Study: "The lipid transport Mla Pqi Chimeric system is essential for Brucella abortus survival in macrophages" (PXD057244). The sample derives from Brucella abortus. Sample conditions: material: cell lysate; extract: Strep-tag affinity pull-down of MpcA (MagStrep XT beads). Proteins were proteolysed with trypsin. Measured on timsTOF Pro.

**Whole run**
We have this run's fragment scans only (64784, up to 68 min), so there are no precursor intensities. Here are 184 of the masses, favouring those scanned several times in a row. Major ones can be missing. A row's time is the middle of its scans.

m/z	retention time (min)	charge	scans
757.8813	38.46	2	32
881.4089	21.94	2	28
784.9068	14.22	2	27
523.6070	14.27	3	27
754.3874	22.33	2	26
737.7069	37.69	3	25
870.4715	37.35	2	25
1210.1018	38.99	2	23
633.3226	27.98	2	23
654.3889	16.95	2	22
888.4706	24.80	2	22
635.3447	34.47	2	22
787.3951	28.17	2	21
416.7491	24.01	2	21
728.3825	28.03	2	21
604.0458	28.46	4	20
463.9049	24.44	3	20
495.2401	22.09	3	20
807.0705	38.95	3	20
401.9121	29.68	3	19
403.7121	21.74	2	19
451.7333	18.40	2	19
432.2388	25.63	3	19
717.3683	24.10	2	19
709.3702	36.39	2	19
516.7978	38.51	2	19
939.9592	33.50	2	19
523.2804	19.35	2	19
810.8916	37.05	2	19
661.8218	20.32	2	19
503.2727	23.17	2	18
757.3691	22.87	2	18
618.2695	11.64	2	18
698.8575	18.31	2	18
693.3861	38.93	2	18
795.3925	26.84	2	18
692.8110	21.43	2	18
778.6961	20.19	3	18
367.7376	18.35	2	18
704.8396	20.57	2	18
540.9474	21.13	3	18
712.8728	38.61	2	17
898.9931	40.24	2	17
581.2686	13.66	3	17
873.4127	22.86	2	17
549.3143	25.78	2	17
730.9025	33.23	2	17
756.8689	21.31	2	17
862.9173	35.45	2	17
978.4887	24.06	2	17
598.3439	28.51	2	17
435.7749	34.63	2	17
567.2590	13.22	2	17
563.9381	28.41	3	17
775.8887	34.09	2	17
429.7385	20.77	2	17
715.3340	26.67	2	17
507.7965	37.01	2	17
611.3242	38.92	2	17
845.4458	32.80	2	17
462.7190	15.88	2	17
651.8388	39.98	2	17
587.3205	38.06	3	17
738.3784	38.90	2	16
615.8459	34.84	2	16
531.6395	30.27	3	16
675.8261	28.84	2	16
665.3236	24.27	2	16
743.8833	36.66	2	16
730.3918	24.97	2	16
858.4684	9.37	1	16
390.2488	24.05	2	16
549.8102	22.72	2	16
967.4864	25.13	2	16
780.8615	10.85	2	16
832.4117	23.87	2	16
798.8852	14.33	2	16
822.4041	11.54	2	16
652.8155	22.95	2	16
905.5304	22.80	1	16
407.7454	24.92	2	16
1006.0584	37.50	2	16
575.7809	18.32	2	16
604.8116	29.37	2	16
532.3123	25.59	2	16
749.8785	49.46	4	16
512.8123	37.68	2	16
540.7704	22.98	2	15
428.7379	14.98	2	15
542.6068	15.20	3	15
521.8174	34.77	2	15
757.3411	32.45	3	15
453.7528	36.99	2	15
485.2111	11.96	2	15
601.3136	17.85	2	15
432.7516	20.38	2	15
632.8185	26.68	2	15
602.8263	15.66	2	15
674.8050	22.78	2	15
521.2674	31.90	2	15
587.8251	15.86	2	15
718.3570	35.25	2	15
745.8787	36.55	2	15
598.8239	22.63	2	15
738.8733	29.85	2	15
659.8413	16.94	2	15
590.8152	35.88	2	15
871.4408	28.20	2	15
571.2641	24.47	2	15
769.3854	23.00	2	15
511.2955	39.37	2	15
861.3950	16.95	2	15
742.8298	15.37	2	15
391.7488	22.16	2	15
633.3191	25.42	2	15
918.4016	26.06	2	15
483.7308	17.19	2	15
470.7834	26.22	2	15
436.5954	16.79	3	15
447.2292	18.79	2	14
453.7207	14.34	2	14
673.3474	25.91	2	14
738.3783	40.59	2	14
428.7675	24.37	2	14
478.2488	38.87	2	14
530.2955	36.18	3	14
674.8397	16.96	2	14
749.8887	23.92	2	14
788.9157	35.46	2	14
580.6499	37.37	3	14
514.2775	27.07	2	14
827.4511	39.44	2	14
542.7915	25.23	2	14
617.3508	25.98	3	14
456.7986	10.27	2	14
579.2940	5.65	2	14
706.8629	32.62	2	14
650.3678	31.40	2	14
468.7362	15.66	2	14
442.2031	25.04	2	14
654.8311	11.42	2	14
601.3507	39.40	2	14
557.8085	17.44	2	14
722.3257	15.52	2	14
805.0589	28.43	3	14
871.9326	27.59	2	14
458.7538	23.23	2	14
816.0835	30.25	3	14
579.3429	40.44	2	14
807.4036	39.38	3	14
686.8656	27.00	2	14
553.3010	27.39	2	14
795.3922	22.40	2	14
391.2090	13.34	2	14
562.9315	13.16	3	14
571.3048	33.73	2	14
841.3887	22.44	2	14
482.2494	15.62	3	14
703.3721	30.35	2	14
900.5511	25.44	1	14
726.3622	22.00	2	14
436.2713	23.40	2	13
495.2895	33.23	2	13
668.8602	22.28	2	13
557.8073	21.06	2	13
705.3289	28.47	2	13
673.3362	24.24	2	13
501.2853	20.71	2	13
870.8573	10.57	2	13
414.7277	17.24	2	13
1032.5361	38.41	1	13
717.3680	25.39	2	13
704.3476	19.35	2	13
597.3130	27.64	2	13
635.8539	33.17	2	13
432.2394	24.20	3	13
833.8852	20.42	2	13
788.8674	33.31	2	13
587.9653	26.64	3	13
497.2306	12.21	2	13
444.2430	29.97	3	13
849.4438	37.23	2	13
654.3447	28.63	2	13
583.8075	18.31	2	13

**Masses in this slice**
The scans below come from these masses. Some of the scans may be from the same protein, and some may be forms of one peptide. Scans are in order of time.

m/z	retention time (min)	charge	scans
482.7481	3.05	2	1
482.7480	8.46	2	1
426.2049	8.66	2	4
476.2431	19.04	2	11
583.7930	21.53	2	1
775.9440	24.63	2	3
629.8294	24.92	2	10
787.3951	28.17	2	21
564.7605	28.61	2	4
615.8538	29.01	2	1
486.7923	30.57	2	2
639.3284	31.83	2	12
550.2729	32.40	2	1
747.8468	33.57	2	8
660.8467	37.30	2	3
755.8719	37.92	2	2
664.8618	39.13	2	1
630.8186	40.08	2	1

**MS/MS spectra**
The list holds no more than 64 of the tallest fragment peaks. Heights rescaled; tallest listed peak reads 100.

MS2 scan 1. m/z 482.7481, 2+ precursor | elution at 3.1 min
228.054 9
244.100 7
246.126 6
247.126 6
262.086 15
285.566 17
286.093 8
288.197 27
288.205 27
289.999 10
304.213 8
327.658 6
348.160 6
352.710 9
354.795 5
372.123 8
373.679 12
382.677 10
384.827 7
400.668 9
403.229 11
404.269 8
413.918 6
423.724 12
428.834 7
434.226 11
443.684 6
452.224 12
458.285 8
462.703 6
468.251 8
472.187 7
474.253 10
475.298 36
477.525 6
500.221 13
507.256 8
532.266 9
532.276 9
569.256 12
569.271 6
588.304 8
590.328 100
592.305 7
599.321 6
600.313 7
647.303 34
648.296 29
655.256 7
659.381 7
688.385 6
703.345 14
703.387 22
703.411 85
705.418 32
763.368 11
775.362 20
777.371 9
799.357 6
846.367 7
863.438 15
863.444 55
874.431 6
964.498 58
Fragment matches:
  404.269 y3 +TKR
  475.298 y4 +A
  590.328 y5 +D
  703.411 y6 +I
  863.438 y7 +C(cam)
  262.086 b2 +TC(cam)
  472.187 b4-H2O
Rank 1: TC(cam)IDATKR
Conf.: almost certain
Apparently also in the isolation window: TSQDEDIR, charge 2, m/z 482.22; its peaks: y2 288.205, y3 403.229, y4 532.276, y5 647.303, y6 775.362

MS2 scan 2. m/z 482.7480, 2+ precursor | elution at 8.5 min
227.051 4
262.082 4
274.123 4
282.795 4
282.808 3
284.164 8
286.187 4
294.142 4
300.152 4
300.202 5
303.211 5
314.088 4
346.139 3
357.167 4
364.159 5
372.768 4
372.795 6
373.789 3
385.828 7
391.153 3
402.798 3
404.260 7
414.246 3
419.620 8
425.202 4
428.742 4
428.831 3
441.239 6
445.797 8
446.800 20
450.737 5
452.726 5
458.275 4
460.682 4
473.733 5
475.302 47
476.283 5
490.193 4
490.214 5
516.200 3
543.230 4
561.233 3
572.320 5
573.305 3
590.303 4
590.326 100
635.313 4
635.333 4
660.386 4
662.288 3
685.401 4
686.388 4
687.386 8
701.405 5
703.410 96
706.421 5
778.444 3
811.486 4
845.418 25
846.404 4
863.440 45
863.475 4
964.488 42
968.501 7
The same precursor as scan 1, but 5 min later. The peaks in common include scan 1's b2, y3, y4, y5, y6 and y7.
Fragment matches:
  303.211 y2 +KR
  404.260 y3 +T
  475.302 y4 +A
  590.326 y5 +D
  703.410 y6 +I
  863.440 y7 +C(cam)
  262.082 b2 +TC(cam)
  490.193 b4 +ID
  561.233 b5 +A
  662.288 b6 +T
  286.187 y2-NH3
  458.275 y4-NH3
  572.320 y5-H2O
  573.305 y5-NH3
  685.401 y6-H2O
  686.388 y6-NH3
  845.418 y7-H2O
  846.404 y7-NH3
  543.230 b5-H2O
  964.488 precursor
  274.123 int(C(cam)I)
  300.152 int(IDA)
Rank 1: TC(cam)IDATKR
Conf.: almost certain

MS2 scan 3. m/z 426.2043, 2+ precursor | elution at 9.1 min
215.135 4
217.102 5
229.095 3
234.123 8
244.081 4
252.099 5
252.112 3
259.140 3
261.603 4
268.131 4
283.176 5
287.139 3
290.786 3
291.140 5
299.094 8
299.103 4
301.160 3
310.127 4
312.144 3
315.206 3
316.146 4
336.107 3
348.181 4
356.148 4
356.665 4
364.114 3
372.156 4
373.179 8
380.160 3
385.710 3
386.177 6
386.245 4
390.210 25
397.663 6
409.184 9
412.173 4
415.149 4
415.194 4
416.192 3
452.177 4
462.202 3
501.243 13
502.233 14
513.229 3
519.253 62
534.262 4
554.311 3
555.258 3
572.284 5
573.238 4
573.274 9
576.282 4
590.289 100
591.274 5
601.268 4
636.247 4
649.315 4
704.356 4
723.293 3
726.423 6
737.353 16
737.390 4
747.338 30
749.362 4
Fragment matches:
  390.210 y3 +NTR
  519.253 y4 +E
  590.289 y5 +A
  737.353 y6 +F
  462.202 b4
  259.140 y2-NH3
  373.179 y3-NH3
  501.243 y4-H2O
  572.284 y5-H2O
  287.139 y5-NH3^2+
  234.123 a2
Rank 1: NFAENTR
Conf.: almost certain

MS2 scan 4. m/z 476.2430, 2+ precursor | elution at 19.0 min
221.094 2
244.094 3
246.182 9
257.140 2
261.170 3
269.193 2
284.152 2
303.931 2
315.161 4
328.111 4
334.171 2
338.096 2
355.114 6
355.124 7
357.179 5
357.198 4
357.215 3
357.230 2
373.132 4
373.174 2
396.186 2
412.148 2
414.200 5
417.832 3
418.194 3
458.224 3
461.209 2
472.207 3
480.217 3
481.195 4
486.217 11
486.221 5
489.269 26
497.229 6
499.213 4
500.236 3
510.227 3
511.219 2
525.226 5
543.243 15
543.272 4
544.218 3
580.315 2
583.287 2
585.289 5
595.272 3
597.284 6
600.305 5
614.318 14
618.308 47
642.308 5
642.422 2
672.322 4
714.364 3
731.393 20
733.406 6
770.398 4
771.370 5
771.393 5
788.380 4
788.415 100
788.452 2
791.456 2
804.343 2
Fragment matches:
  246.182 y2 +VK
  489.269 y4 +NE
  618.308 y5 +E
  731.393 y6 +L
  788.415 y7 +G
  221.094 b2 +YG
  334.171 b3 +L
  357.215 y3-H2O
  600.305 y5-H2O
  714.364 y6-NH3
  357.198 y6-H2O^2+
  770.398 y7-H2O
  771.393 y7-NH3
  244.094 int(EN)
  355.124 int(ENE-H2O)
  357.179 int(LEN)
  373.132 int(ENE)
  414.200 int(GLEN)
  472.207 int(ENEV)
  486.221 int(LENE)
Rank 1: YGLENEVK
Conf.: almost certain

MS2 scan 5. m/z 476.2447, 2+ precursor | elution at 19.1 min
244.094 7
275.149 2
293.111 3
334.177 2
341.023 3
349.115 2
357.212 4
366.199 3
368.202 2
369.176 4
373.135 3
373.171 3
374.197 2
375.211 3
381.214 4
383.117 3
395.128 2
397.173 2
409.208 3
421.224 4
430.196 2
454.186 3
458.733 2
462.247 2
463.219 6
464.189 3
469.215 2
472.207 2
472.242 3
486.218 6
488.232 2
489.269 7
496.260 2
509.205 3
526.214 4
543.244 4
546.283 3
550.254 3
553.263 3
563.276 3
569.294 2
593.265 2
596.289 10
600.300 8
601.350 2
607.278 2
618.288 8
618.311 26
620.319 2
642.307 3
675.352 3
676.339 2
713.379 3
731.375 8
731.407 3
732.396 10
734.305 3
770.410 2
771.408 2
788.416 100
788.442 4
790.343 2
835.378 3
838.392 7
Same precursor as scan 4 and at about the same time. Recurring here: scan 4's b3, y4, y5 and y7.
Fragment matches:
  489.269 y4
  618.311 y5 +E
  366.199 y6^2+ +L
  788.416 y7 +G
  334.177 b3 +YGL
  463.219 b4 +E
  357.212 y3-H2O
  472.242 y4-NH3
  600.300 y5-H2O
  713.379 y6-H2O
  770.410 y7-H2O
  244.094 int(EN)
  373.135 int(ENE)
  472.207 int(ENEV)
  486.218 int(LENE)
  771.408 y7-H2O isotope
Rank 1: YGLENEVK
Conf.: almost certain

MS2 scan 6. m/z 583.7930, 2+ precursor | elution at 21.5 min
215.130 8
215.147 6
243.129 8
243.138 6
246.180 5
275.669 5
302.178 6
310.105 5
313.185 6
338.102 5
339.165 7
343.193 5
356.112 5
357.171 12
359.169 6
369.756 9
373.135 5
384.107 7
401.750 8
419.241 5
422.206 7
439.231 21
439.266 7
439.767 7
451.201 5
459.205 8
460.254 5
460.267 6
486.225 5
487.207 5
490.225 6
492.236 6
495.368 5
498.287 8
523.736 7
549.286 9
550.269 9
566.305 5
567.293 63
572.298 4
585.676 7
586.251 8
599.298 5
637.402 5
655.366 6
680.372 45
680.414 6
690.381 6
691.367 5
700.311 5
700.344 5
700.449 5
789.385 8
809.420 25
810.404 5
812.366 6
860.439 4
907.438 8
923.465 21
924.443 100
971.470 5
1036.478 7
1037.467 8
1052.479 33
Fragment matches: none
Rank 1: none found

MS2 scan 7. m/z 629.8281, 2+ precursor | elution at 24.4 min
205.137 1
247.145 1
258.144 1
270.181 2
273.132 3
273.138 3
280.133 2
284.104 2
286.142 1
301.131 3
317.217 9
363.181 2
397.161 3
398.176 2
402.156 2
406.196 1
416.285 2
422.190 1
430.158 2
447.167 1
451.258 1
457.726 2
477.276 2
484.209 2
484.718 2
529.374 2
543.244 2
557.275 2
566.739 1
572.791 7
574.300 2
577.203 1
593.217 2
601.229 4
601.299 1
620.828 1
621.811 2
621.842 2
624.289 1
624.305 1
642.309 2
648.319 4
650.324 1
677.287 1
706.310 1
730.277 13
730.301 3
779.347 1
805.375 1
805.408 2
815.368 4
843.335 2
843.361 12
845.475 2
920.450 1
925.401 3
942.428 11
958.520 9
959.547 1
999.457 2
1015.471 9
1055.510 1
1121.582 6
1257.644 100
Fragment matches:
  317.217 y3 +LGK
  416.285 y4 +V
  529.374 y5 +I
  958.520 y9
  1121.582 y10 +Y
  301.131 b2 +HY
  601.229 b5 +NAD
  730.277 b6 +E
  843.361 b7 +I
  422.190 b7^2+
  942.428 b8 +V
  1055.510 b9 +L
  397.161 b3-H2O
  925.401 b8-NH3
  273.132 a2
  815.368 a7
  270.181 int(VLG)
  430.158 int(NADE)
Rank 1: HYNADEIVLGK
Conf.: almost certain

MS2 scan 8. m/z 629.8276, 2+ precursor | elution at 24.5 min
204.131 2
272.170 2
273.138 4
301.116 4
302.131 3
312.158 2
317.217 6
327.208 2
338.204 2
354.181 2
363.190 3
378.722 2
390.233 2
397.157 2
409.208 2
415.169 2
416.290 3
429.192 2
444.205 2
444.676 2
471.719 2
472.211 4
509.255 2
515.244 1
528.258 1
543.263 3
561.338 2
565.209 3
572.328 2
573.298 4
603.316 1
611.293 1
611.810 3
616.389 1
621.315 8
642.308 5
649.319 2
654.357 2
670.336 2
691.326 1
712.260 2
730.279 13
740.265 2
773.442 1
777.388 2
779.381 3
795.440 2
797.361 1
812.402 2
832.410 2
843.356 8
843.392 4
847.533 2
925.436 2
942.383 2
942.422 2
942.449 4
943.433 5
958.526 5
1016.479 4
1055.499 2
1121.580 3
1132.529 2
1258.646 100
Same precursor as scan 7 and at about the same time. The peaks in common include that scan's b6, b7, b8, b9, y3, y4, y9 and y10.
Fragment matches:
  204.131 y2 +GK
  317.217 y3 +L
  416.290 y4 +V
  773.442 y7 +DEI
  958.526 y9 +NA
  1121.580 y10 +Y
  415.169 b3 +HYN
  301.116 b5^2+ +AD
  730.279 b6 +E
  843.356 b7 +I
  942.422 b8 +V
  471.719 b8^2+
  1055.499 b9 +L
  528.258 b9^2+
  397.157 b3-H2O
  712.260 b6-H2O
  273.138 a2
  621.315 precursor-NH3^2+
Rank 1: HYNADEIVLGK
Conf.: almost certain

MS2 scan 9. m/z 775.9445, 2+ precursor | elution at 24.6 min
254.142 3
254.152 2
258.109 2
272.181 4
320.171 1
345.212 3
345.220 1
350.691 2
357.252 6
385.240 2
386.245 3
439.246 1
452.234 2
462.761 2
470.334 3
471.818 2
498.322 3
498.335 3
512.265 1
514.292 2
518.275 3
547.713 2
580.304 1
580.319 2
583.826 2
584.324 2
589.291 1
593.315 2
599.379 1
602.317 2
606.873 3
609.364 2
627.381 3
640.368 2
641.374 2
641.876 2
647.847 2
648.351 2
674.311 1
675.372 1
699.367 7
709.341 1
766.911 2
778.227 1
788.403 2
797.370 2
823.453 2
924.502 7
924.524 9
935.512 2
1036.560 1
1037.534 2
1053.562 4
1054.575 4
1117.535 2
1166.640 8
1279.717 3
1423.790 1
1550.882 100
Fragment matches:
  345.212 y3 +PTK
  602.317 y5 +QE
  699.367 y6 +P
  924.524 y8 +PK
  462.761 y8^2+
  1053.562 y9 +E
  1166.640 y10 +I
  583.826 y10^2+
  1279.717 y11 +L
  640.368 y11^2+
  385.240 b4
  498.335 b5 +I
  627.381 b6 +E
  518.275 y9-H2O^2+
  254.152 b3-H2O
  609.364 b6-H2O
  357.252 a4
  470.334 a5
  599.379 a6
  1550.882 precursor
  584.324 y10^2+ isotope
Rank 1: GTILIEPKPQEPTK
Conf.: almost certain

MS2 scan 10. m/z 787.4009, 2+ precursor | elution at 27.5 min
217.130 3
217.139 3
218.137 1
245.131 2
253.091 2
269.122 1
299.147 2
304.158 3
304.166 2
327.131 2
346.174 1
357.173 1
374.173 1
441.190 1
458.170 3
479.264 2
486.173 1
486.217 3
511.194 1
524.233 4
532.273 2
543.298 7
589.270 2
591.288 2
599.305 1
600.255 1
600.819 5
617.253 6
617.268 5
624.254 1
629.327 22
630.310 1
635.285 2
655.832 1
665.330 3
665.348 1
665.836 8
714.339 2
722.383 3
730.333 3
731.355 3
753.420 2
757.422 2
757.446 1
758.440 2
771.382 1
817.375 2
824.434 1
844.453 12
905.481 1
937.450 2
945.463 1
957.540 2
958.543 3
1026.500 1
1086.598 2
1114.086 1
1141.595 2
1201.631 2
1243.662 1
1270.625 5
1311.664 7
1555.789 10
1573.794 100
Fragment matches:
  304.158 y2 +ER
  532.273 y4 +LD
  629.327 y5 +P
  757.422 y6 +K
  844.453 y7 +S
  957.540 y8 +L
  479.264 y8^2+
  543.298 y10^2+ +GA
  600.819 y11^2+ +D
  665.330 y12^2+ +E
  245.131 b2 +ML
  374.173 b3 +E
  617.253 b6 +DGA
  730.333 b7 +L
  817.375 b8 +S
  945.463 b9 +K
  1270.625 b12 +PLD
  1311.664 y12-H2O
  217.139 a2
  346.174 a3
  357.173 int(DGAL)
Rank 1: MLEDGALSKPLDER
Conf.: almost certain

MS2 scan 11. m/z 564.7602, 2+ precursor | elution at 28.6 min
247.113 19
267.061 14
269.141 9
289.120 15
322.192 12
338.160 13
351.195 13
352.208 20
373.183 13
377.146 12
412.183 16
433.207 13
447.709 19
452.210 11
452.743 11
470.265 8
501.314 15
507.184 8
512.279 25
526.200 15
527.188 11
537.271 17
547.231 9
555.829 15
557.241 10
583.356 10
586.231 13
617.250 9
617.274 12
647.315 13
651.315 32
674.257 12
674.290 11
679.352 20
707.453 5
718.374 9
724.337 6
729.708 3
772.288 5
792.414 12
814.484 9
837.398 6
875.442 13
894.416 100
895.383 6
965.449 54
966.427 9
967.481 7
Fragment matches:
  537.271 y5
  269.141 y5^2+
  651.315 y6 +N
  837.398 y7 +W
  894.416 y8 +G
  447.709 y8^2+
  965.449 y9 +A
Rank 1: YAGWNGEFGK
Conf.: almost certain

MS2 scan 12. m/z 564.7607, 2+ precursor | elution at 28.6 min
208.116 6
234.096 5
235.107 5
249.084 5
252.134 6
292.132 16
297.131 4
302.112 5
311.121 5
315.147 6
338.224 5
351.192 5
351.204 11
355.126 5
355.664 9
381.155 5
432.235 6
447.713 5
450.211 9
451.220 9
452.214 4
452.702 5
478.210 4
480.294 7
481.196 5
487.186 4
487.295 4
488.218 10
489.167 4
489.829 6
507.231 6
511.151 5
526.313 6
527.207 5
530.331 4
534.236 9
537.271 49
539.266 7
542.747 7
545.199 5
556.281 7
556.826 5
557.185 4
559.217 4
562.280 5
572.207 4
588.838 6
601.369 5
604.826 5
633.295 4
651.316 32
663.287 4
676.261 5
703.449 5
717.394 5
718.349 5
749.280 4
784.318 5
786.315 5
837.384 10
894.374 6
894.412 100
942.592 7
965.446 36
Same precursor as scan 11 and at about the same time. The peaks in common include scan 11's y5, y6, y7, y8, y8^2+ and y9.
Fragment matches:
  351.204 y3 +FGK
  537.271 y5 +GE
  651.316 y6 +N
  837.384 y7 +W
  894.412 y8 +G
  447.713 y8^2+
  965.446 y9 +A
  235.107 b2 +YA
  292.132 b3 +G
  478.210 b4 +W
  633.295 y6-H2O
  315.147 int(AGW)
Rank 1: YAGWNGEFGK
Conf.: almost certain

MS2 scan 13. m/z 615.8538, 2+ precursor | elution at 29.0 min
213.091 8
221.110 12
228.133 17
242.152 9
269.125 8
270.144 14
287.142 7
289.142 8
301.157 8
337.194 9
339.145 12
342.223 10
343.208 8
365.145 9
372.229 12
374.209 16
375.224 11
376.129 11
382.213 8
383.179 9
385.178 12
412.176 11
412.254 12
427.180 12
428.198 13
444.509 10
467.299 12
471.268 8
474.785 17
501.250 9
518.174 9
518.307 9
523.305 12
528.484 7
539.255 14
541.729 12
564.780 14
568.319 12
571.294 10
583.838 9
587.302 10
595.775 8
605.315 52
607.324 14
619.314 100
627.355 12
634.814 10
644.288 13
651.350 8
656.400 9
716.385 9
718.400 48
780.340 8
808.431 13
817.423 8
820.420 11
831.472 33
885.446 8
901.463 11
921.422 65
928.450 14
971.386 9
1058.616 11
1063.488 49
Fragment matches: none
Rank 1: not identified

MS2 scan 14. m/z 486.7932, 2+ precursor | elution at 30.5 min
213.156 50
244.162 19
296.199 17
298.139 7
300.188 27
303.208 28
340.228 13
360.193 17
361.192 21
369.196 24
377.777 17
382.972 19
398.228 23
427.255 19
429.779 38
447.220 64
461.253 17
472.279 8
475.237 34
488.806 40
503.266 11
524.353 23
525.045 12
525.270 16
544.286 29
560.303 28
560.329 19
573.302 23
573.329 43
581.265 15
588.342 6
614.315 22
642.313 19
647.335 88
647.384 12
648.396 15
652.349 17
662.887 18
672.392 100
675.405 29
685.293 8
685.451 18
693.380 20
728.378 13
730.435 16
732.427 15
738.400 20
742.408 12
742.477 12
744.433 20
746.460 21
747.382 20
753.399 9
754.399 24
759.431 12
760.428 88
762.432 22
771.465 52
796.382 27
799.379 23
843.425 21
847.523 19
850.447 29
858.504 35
Fragment matches: none
Rank 1: unidentified

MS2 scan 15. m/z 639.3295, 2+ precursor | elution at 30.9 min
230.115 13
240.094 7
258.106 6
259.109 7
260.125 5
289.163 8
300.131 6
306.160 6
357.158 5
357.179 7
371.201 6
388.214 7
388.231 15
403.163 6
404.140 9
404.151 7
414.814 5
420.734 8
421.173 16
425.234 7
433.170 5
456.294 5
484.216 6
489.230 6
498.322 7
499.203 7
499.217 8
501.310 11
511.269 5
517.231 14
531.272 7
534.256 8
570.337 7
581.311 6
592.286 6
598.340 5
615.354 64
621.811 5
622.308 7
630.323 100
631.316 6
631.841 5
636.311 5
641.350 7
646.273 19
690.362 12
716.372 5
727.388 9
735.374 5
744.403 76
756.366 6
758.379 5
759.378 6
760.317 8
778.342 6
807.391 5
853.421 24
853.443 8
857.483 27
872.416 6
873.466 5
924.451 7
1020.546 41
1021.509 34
Fragment matches:
  289.163 y2 +NR
  388.231 y3 +V
  501.310 y4 +I
  615.354 y5 +N
  744.403 y6 +E
  857.483 y7 +L
  1020.546 y8 +Y
  258.106 b2 +QE
  421.173 b3 +Y
  534.256 b4 +L
  371.201 y3-NH3
  598.340 y5-NH3
  727.388 y6-NH3
  420.734 y7-NH3^2+
  240.094 b2-H2O
  403.163 b3-H2O
  404.140 b3-NH3
  517.231 b4-NH3
  646.273 b5-NH3
  760.317 b6-NH3
  872.416 b7-H2O
  230.115 a2
  630.323 precursor-H2O^2+
  357.179 int(LEN)
Rank 1: QEYLENIVNR
Conf.: almost certain

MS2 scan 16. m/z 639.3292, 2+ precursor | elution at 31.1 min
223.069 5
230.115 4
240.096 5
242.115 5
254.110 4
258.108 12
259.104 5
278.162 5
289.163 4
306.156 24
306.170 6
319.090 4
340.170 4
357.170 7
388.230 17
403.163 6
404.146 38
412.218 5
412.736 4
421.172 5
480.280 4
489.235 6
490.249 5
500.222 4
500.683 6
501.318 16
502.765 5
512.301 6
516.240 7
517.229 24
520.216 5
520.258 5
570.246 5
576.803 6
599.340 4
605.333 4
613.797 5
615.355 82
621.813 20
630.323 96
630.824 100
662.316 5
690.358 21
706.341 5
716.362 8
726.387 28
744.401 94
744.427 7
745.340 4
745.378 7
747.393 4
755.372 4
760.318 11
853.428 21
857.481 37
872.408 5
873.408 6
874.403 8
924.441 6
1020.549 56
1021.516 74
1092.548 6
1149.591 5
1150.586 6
Same precursor as scan 15 and at about the same time. Shared peaks include scan 15's b3, y2, y3, y4, y5, y6, y7 and y8.
Fragment matches:
  289.163 y2 +NR
  388.230 y3 +V
  501.318 y4 +I
  615.355 y5 +N
  744.401 y6 +E
  857.481 y7 +L
  1020.549 y8 +Y
  1149.591 y9 +E
  258.108 b2 +QE
  421.172 b3 +Y
  726.387 y6-H2O
  240.096 b2-H2O
  403.163 b3-H2O
  404.146 b3-NH3
  516.240 b4-H2O
  517.229 b4-NH3
  760.318 b6-NH3
  872.408 b7-H2O
  873.408 b7-NH3
  230.115 a2
  630.323 precursor-H2O^2+
  630.824 precursor-NH3^2+
  1150.586 y9 isotope
Rank 1: QEYLENIVNR
Conf.: almost certain

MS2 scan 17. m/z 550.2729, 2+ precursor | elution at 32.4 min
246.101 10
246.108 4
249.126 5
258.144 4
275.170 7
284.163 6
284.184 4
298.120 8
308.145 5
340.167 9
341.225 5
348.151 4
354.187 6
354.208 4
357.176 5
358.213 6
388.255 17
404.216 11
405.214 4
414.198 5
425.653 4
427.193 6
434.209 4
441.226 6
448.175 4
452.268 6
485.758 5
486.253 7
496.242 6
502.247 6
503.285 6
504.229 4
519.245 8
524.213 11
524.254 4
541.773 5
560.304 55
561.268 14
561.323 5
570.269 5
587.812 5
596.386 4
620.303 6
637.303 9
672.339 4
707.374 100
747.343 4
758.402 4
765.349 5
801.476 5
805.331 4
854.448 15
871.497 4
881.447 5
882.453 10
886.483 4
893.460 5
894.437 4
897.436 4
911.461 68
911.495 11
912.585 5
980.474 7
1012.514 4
Fragment matches:
  275.170 y2 +QK
  388.255 y3 +I
  503.285 y4 +D
  560.304 y5 +G
  707.374 y6 +F
  354.187 y6^2+
  854.448 y7 +F
  911.461 y8 +G
  1012.514 y9 +T
  246.108 b3 +STG
  258.144 y2-NH3
  486.253 y4-NH3
  893.460 y8-H2O
  894.437 y8-NH3
  357.176 int(DIQ)
  414.198 int(GDIQ)
Rank 1: STGFFGDIQK
Conf.: almost certain

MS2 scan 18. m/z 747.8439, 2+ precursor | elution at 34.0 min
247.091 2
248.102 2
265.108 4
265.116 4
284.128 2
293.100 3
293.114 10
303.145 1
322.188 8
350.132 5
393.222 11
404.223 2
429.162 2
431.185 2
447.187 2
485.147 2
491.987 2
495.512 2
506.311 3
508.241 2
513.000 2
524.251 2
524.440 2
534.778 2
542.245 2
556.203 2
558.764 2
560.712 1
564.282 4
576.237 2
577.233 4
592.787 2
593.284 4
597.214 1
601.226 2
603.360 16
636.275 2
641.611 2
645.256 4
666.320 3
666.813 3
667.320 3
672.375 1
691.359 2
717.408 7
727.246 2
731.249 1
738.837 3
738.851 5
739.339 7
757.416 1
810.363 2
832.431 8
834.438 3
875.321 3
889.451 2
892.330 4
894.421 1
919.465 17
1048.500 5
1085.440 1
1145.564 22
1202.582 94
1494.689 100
Fragment matches:
  322.188 y2 +FR
  393.222 y3 +A
  506.311 y4 +L
  603.360 y5 +P
  717.408 y6 +N
  832.431 y7 +D
  919.465 y8 +S
  1048.500 y9 +E
  1145.564 y10 +P
  1202.582 y11 +G
  666.320 y12^2+ +E
  293.114 b2 +YE
  350.132 b3 +G
  447.187 b4 +P
  576.237 b5 +E
  892.330 b8 +SDN
  564.282 y10-H2O^2+
  592.787 y11-H2O^2+
  593.284 y11-NH3^2+
  645.256 b6-H2O
  875.321 b8-NH3
  1085.440 b10-NH3
  265.116 a2
  738.837 precursor-H2O^2+
  739.339 precursor-NH3^2+
  1494.689 precursor
  429.162 int(PESD)
Rank 1: YEGPESDNPLAFR
Conf.: almost certain

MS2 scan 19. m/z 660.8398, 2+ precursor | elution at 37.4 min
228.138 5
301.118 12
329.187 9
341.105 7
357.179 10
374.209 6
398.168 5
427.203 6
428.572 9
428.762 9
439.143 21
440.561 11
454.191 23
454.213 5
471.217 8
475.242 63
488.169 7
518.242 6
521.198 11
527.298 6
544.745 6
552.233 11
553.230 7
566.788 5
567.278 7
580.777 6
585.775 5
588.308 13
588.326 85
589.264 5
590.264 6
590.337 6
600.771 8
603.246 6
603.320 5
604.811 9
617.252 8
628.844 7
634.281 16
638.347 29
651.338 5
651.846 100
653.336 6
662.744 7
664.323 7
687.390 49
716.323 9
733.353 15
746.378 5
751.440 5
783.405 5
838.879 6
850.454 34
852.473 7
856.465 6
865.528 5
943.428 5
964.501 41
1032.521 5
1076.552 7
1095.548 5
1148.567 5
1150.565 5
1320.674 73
Fragment matches:
  475.242 y4
  588.326 y5 +L
  687.390 y6 +V
  850.454 y7 +Y
  964.501 y8 +N
  1150.565 y10 +GE
  228.138 b3 +LGG
  357.179 b4 +E
  471.217 b5 +N
  634.281 b6 +Y
  733.353 b7 +V
  1032.521 b9 +LW
  566.788 y10-H2O^2+
  567.278 y10-NH3^2+
  454.191 b5-NH3
  617.252 b6-NH3
  716.323 b7-NH3
  651.846 precursor-H2O^2+
  1320.674 precursor
Rank 1: LGGENYVLWGGR
Conf.: almost certain

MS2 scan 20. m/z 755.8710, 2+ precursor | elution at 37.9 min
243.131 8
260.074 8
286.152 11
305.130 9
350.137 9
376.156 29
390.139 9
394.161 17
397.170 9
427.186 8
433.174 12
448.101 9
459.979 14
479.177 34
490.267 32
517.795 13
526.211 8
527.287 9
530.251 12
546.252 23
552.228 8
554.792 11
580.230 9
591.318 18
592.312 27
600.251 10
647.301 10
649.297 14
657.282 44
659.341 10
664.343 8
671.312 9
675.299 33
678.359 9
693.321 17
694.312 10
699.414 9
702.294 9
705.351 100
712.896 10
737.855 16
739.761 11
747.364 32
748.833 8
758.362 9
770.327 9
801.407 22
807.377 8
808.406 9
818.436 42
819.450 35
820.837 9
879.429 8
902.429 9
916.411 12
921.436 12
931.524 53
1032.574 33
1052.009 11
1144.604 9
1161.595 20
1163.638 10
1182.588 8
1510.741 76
Fragment matches:
  490.267 y4
  591.318 y5 +T
  705.351 y6 +N
  818.436 y7 +L
  931.524 y8 +L
  1032.574 y9 +T
  1161.595 y10 +E
  350.137 b3 +EGY
  479.177 b4 +E
  580.230 b5 +T
  693.321 b6 +L
  801.407 y7-NH3
  1144.604 y10-NH3
  675.299 b6-H2O
  902.429 b8-H2O
  747.364 precursor-NH3^2+
  1510.741 precursor
  394.161 int(YET)
Rank 1: EGYETLLNTDLSR
Conf.: almost certain

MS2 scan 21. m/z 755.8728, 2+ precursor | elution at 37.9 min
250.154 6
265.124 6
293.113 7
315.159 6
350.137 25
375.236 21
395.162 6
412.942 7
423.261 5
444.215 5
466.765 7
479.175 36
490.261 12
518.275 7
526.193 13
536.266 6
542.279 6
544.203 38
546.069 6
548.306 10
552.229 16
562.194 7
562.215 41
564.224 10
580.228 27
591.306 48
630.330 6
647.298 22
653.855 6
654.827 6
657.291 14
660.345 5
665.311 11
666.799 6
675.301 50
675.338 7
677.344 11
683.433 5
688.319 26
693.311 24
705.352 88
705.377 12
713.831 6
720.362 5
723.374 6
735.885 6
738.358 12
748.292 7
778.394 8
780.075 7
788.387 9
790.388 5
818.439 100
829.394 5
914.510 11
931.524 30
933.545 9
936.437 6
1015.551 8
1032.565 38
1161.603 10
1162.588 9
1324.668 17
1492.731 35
Same precursor as scan 20 and at about the same time. Recurring here: scan 20's b6, y4, y5, y6, y7, y8, y9 and y10.
Fragment matches:
  375.236 y3 +LSR
  490.261 y4 +D
  591.306 y5 +T
  705.352 y6 +N
  818.439 y7 +L
  931.524 y8 +L
  1032.565 y9 +T
  1161.603 y10 +E
  1324.668 y11 +Y
  350.137 b3 +EGY
  479.175 b4 +E
  580.228 b5 +T
  693.311 b6 +L
  688.319 y6-NH3
  914.510 y8-NH3
  1015.551 y9-NH3
  562.215 b5-H2O
  675.301 b6-H2O
  788.387 b7-H2O
  552.229 a5
  665.311 a6
  293.113 int(YE)
Rank 1: EGYETLLNTDLSR
Conf.: almost certain

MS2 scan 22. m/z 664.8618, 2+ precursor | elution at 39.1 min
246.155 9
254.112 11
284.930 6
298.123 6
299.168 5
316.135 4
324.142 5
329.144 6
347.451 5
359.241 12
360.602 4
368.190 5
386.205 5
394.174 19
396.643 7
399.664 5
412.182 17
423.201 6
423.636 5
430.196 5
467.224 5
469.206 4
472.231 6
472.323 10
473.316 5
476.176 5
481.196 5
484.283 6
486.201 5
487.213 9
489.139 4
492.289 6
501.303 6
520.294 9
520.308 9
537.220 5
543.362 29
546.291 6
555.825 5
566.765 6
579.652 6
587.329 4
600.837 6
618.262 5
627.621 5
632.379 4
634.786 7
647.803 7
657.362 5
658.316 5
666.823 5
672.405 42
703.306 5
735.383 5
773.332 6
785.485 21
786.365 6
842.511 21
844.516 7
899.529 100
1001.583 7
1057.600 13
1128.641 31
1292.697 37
Fragment matches:
  246.155 y2 +AR
  359.241 y3 +I
  472.323 y4 +L
  543.362 y5 +A
  672.405 y6 +E
  785.485 y7 +L
  842.511 y8 +G
  899.529 y9 +G
  1057.600 y11 +GT
  1128.641 y12 +A
  329.144 b4
  430.196 b5 +T
  487.213 b6 +G
  786.365 b9 +GLE
  492.289 y10-NH3^2+
  520.294 y11-H2O^2+
  555.825 y12-H2O^2+
  254.112 b3-H2O
  412.182 b5-H2O
  469.206 b6-H2O
Rank 1: EAAGTGGLEALIAR
Conf.: almost certain

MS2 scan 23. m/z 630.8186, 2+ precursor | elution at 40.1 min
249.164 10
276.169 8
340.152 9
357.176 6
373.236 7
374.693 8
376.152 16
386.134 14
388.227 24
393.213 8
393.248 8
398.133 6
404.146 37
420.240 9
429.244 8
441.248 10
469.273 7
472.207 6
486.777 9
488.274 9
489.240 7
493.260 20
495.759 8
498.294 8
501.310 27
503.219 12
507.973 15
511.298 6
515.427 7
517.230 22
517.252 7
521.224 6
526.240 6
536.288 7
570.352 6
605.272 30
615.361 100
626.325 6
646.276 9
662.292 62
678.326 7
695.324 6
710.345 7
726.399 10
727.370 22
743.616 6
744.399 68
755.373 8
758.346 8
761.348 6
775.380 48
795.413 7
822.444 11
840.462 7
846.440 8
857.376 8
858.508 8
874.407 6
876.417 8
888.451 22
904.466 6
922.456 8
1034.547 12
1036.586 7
Compared with scan 16, the neutral mass is about 17.02 Da lighter. Recurring here: scan 16's y3, y4, y5 and y6. Moved by the same mass: that scan's b3 to 404.146.
Fragment matches:
  388.227 y3 +VNR
  501.310 y4 +I
  615.361 y5 +N
  744.399 y6 +E
  429.244 y7^2+ +L
  404.146 b3 +(pyro)-QEY
  517.230 b4 +L
  646.276 b5 +E
  726.399 y6-H2O
  727.370 y6-NH3
  840.462 y7-NH3
  420.240 y7-H2O^2+
  386.134 b3-H2O
  376.152 a3
  357.176 int(LEN)
  441.248 int(NIVN)
Rank 1: (pyro)-QEYLENIVNR
Conf.: almost certain

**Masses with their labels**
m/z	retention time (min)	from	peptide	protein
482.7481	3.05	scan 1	TC(cam)IDATKR	xylA
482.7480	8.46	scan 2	TC(cam)IDATKR	xylA
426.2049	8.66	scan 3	NFAENTR	xylA
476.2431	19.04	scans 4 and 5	YGLENEVK	xylA
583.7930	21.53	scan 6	no label	-
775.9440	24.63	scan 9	GTILIEPKPQEPTK	xylA
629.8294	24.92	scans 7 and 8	HYNADEIVLGK	xylA
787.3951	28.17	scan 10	MLEDGALSKPLDER	xylA
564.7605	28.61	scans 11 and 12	YAGWNGEFGK	xylA
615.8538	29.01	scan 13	no label	-
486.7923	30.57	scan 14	no label	-
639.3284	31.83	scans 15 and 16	QEYLENIVNR	xylA
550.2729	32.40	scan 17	STGFFGDIQK	xylA
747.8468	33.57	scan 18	YEGPESDNPLAFR	xylA
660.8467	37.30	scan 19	LGGENYVLWGGR	xylA
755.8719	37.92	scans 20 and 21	EGYETLLNTDLSR	xylA
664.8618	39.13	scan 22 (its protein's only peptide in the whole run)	EAAGTGGLEALIAR	DUF1285 domain-containing protein (Q57BW3) (rests on one peptide)
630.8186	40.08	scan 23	(pyro)-QEYLENIVNR	xylA

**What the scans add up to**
- Scans 1, 2, 3, 4, 5, 7, 8, 9, 10, 11, 12, 15, 16, 17, 18, 19, 20, 21 and 23: 12 peptides of Xylose isomerase (xylA, Q57EI4). These scans cover residues 2-11, 14-37, 110-116, 171-203, 226-239, 256-263, 372-395 and 424-433 of its 435 residues.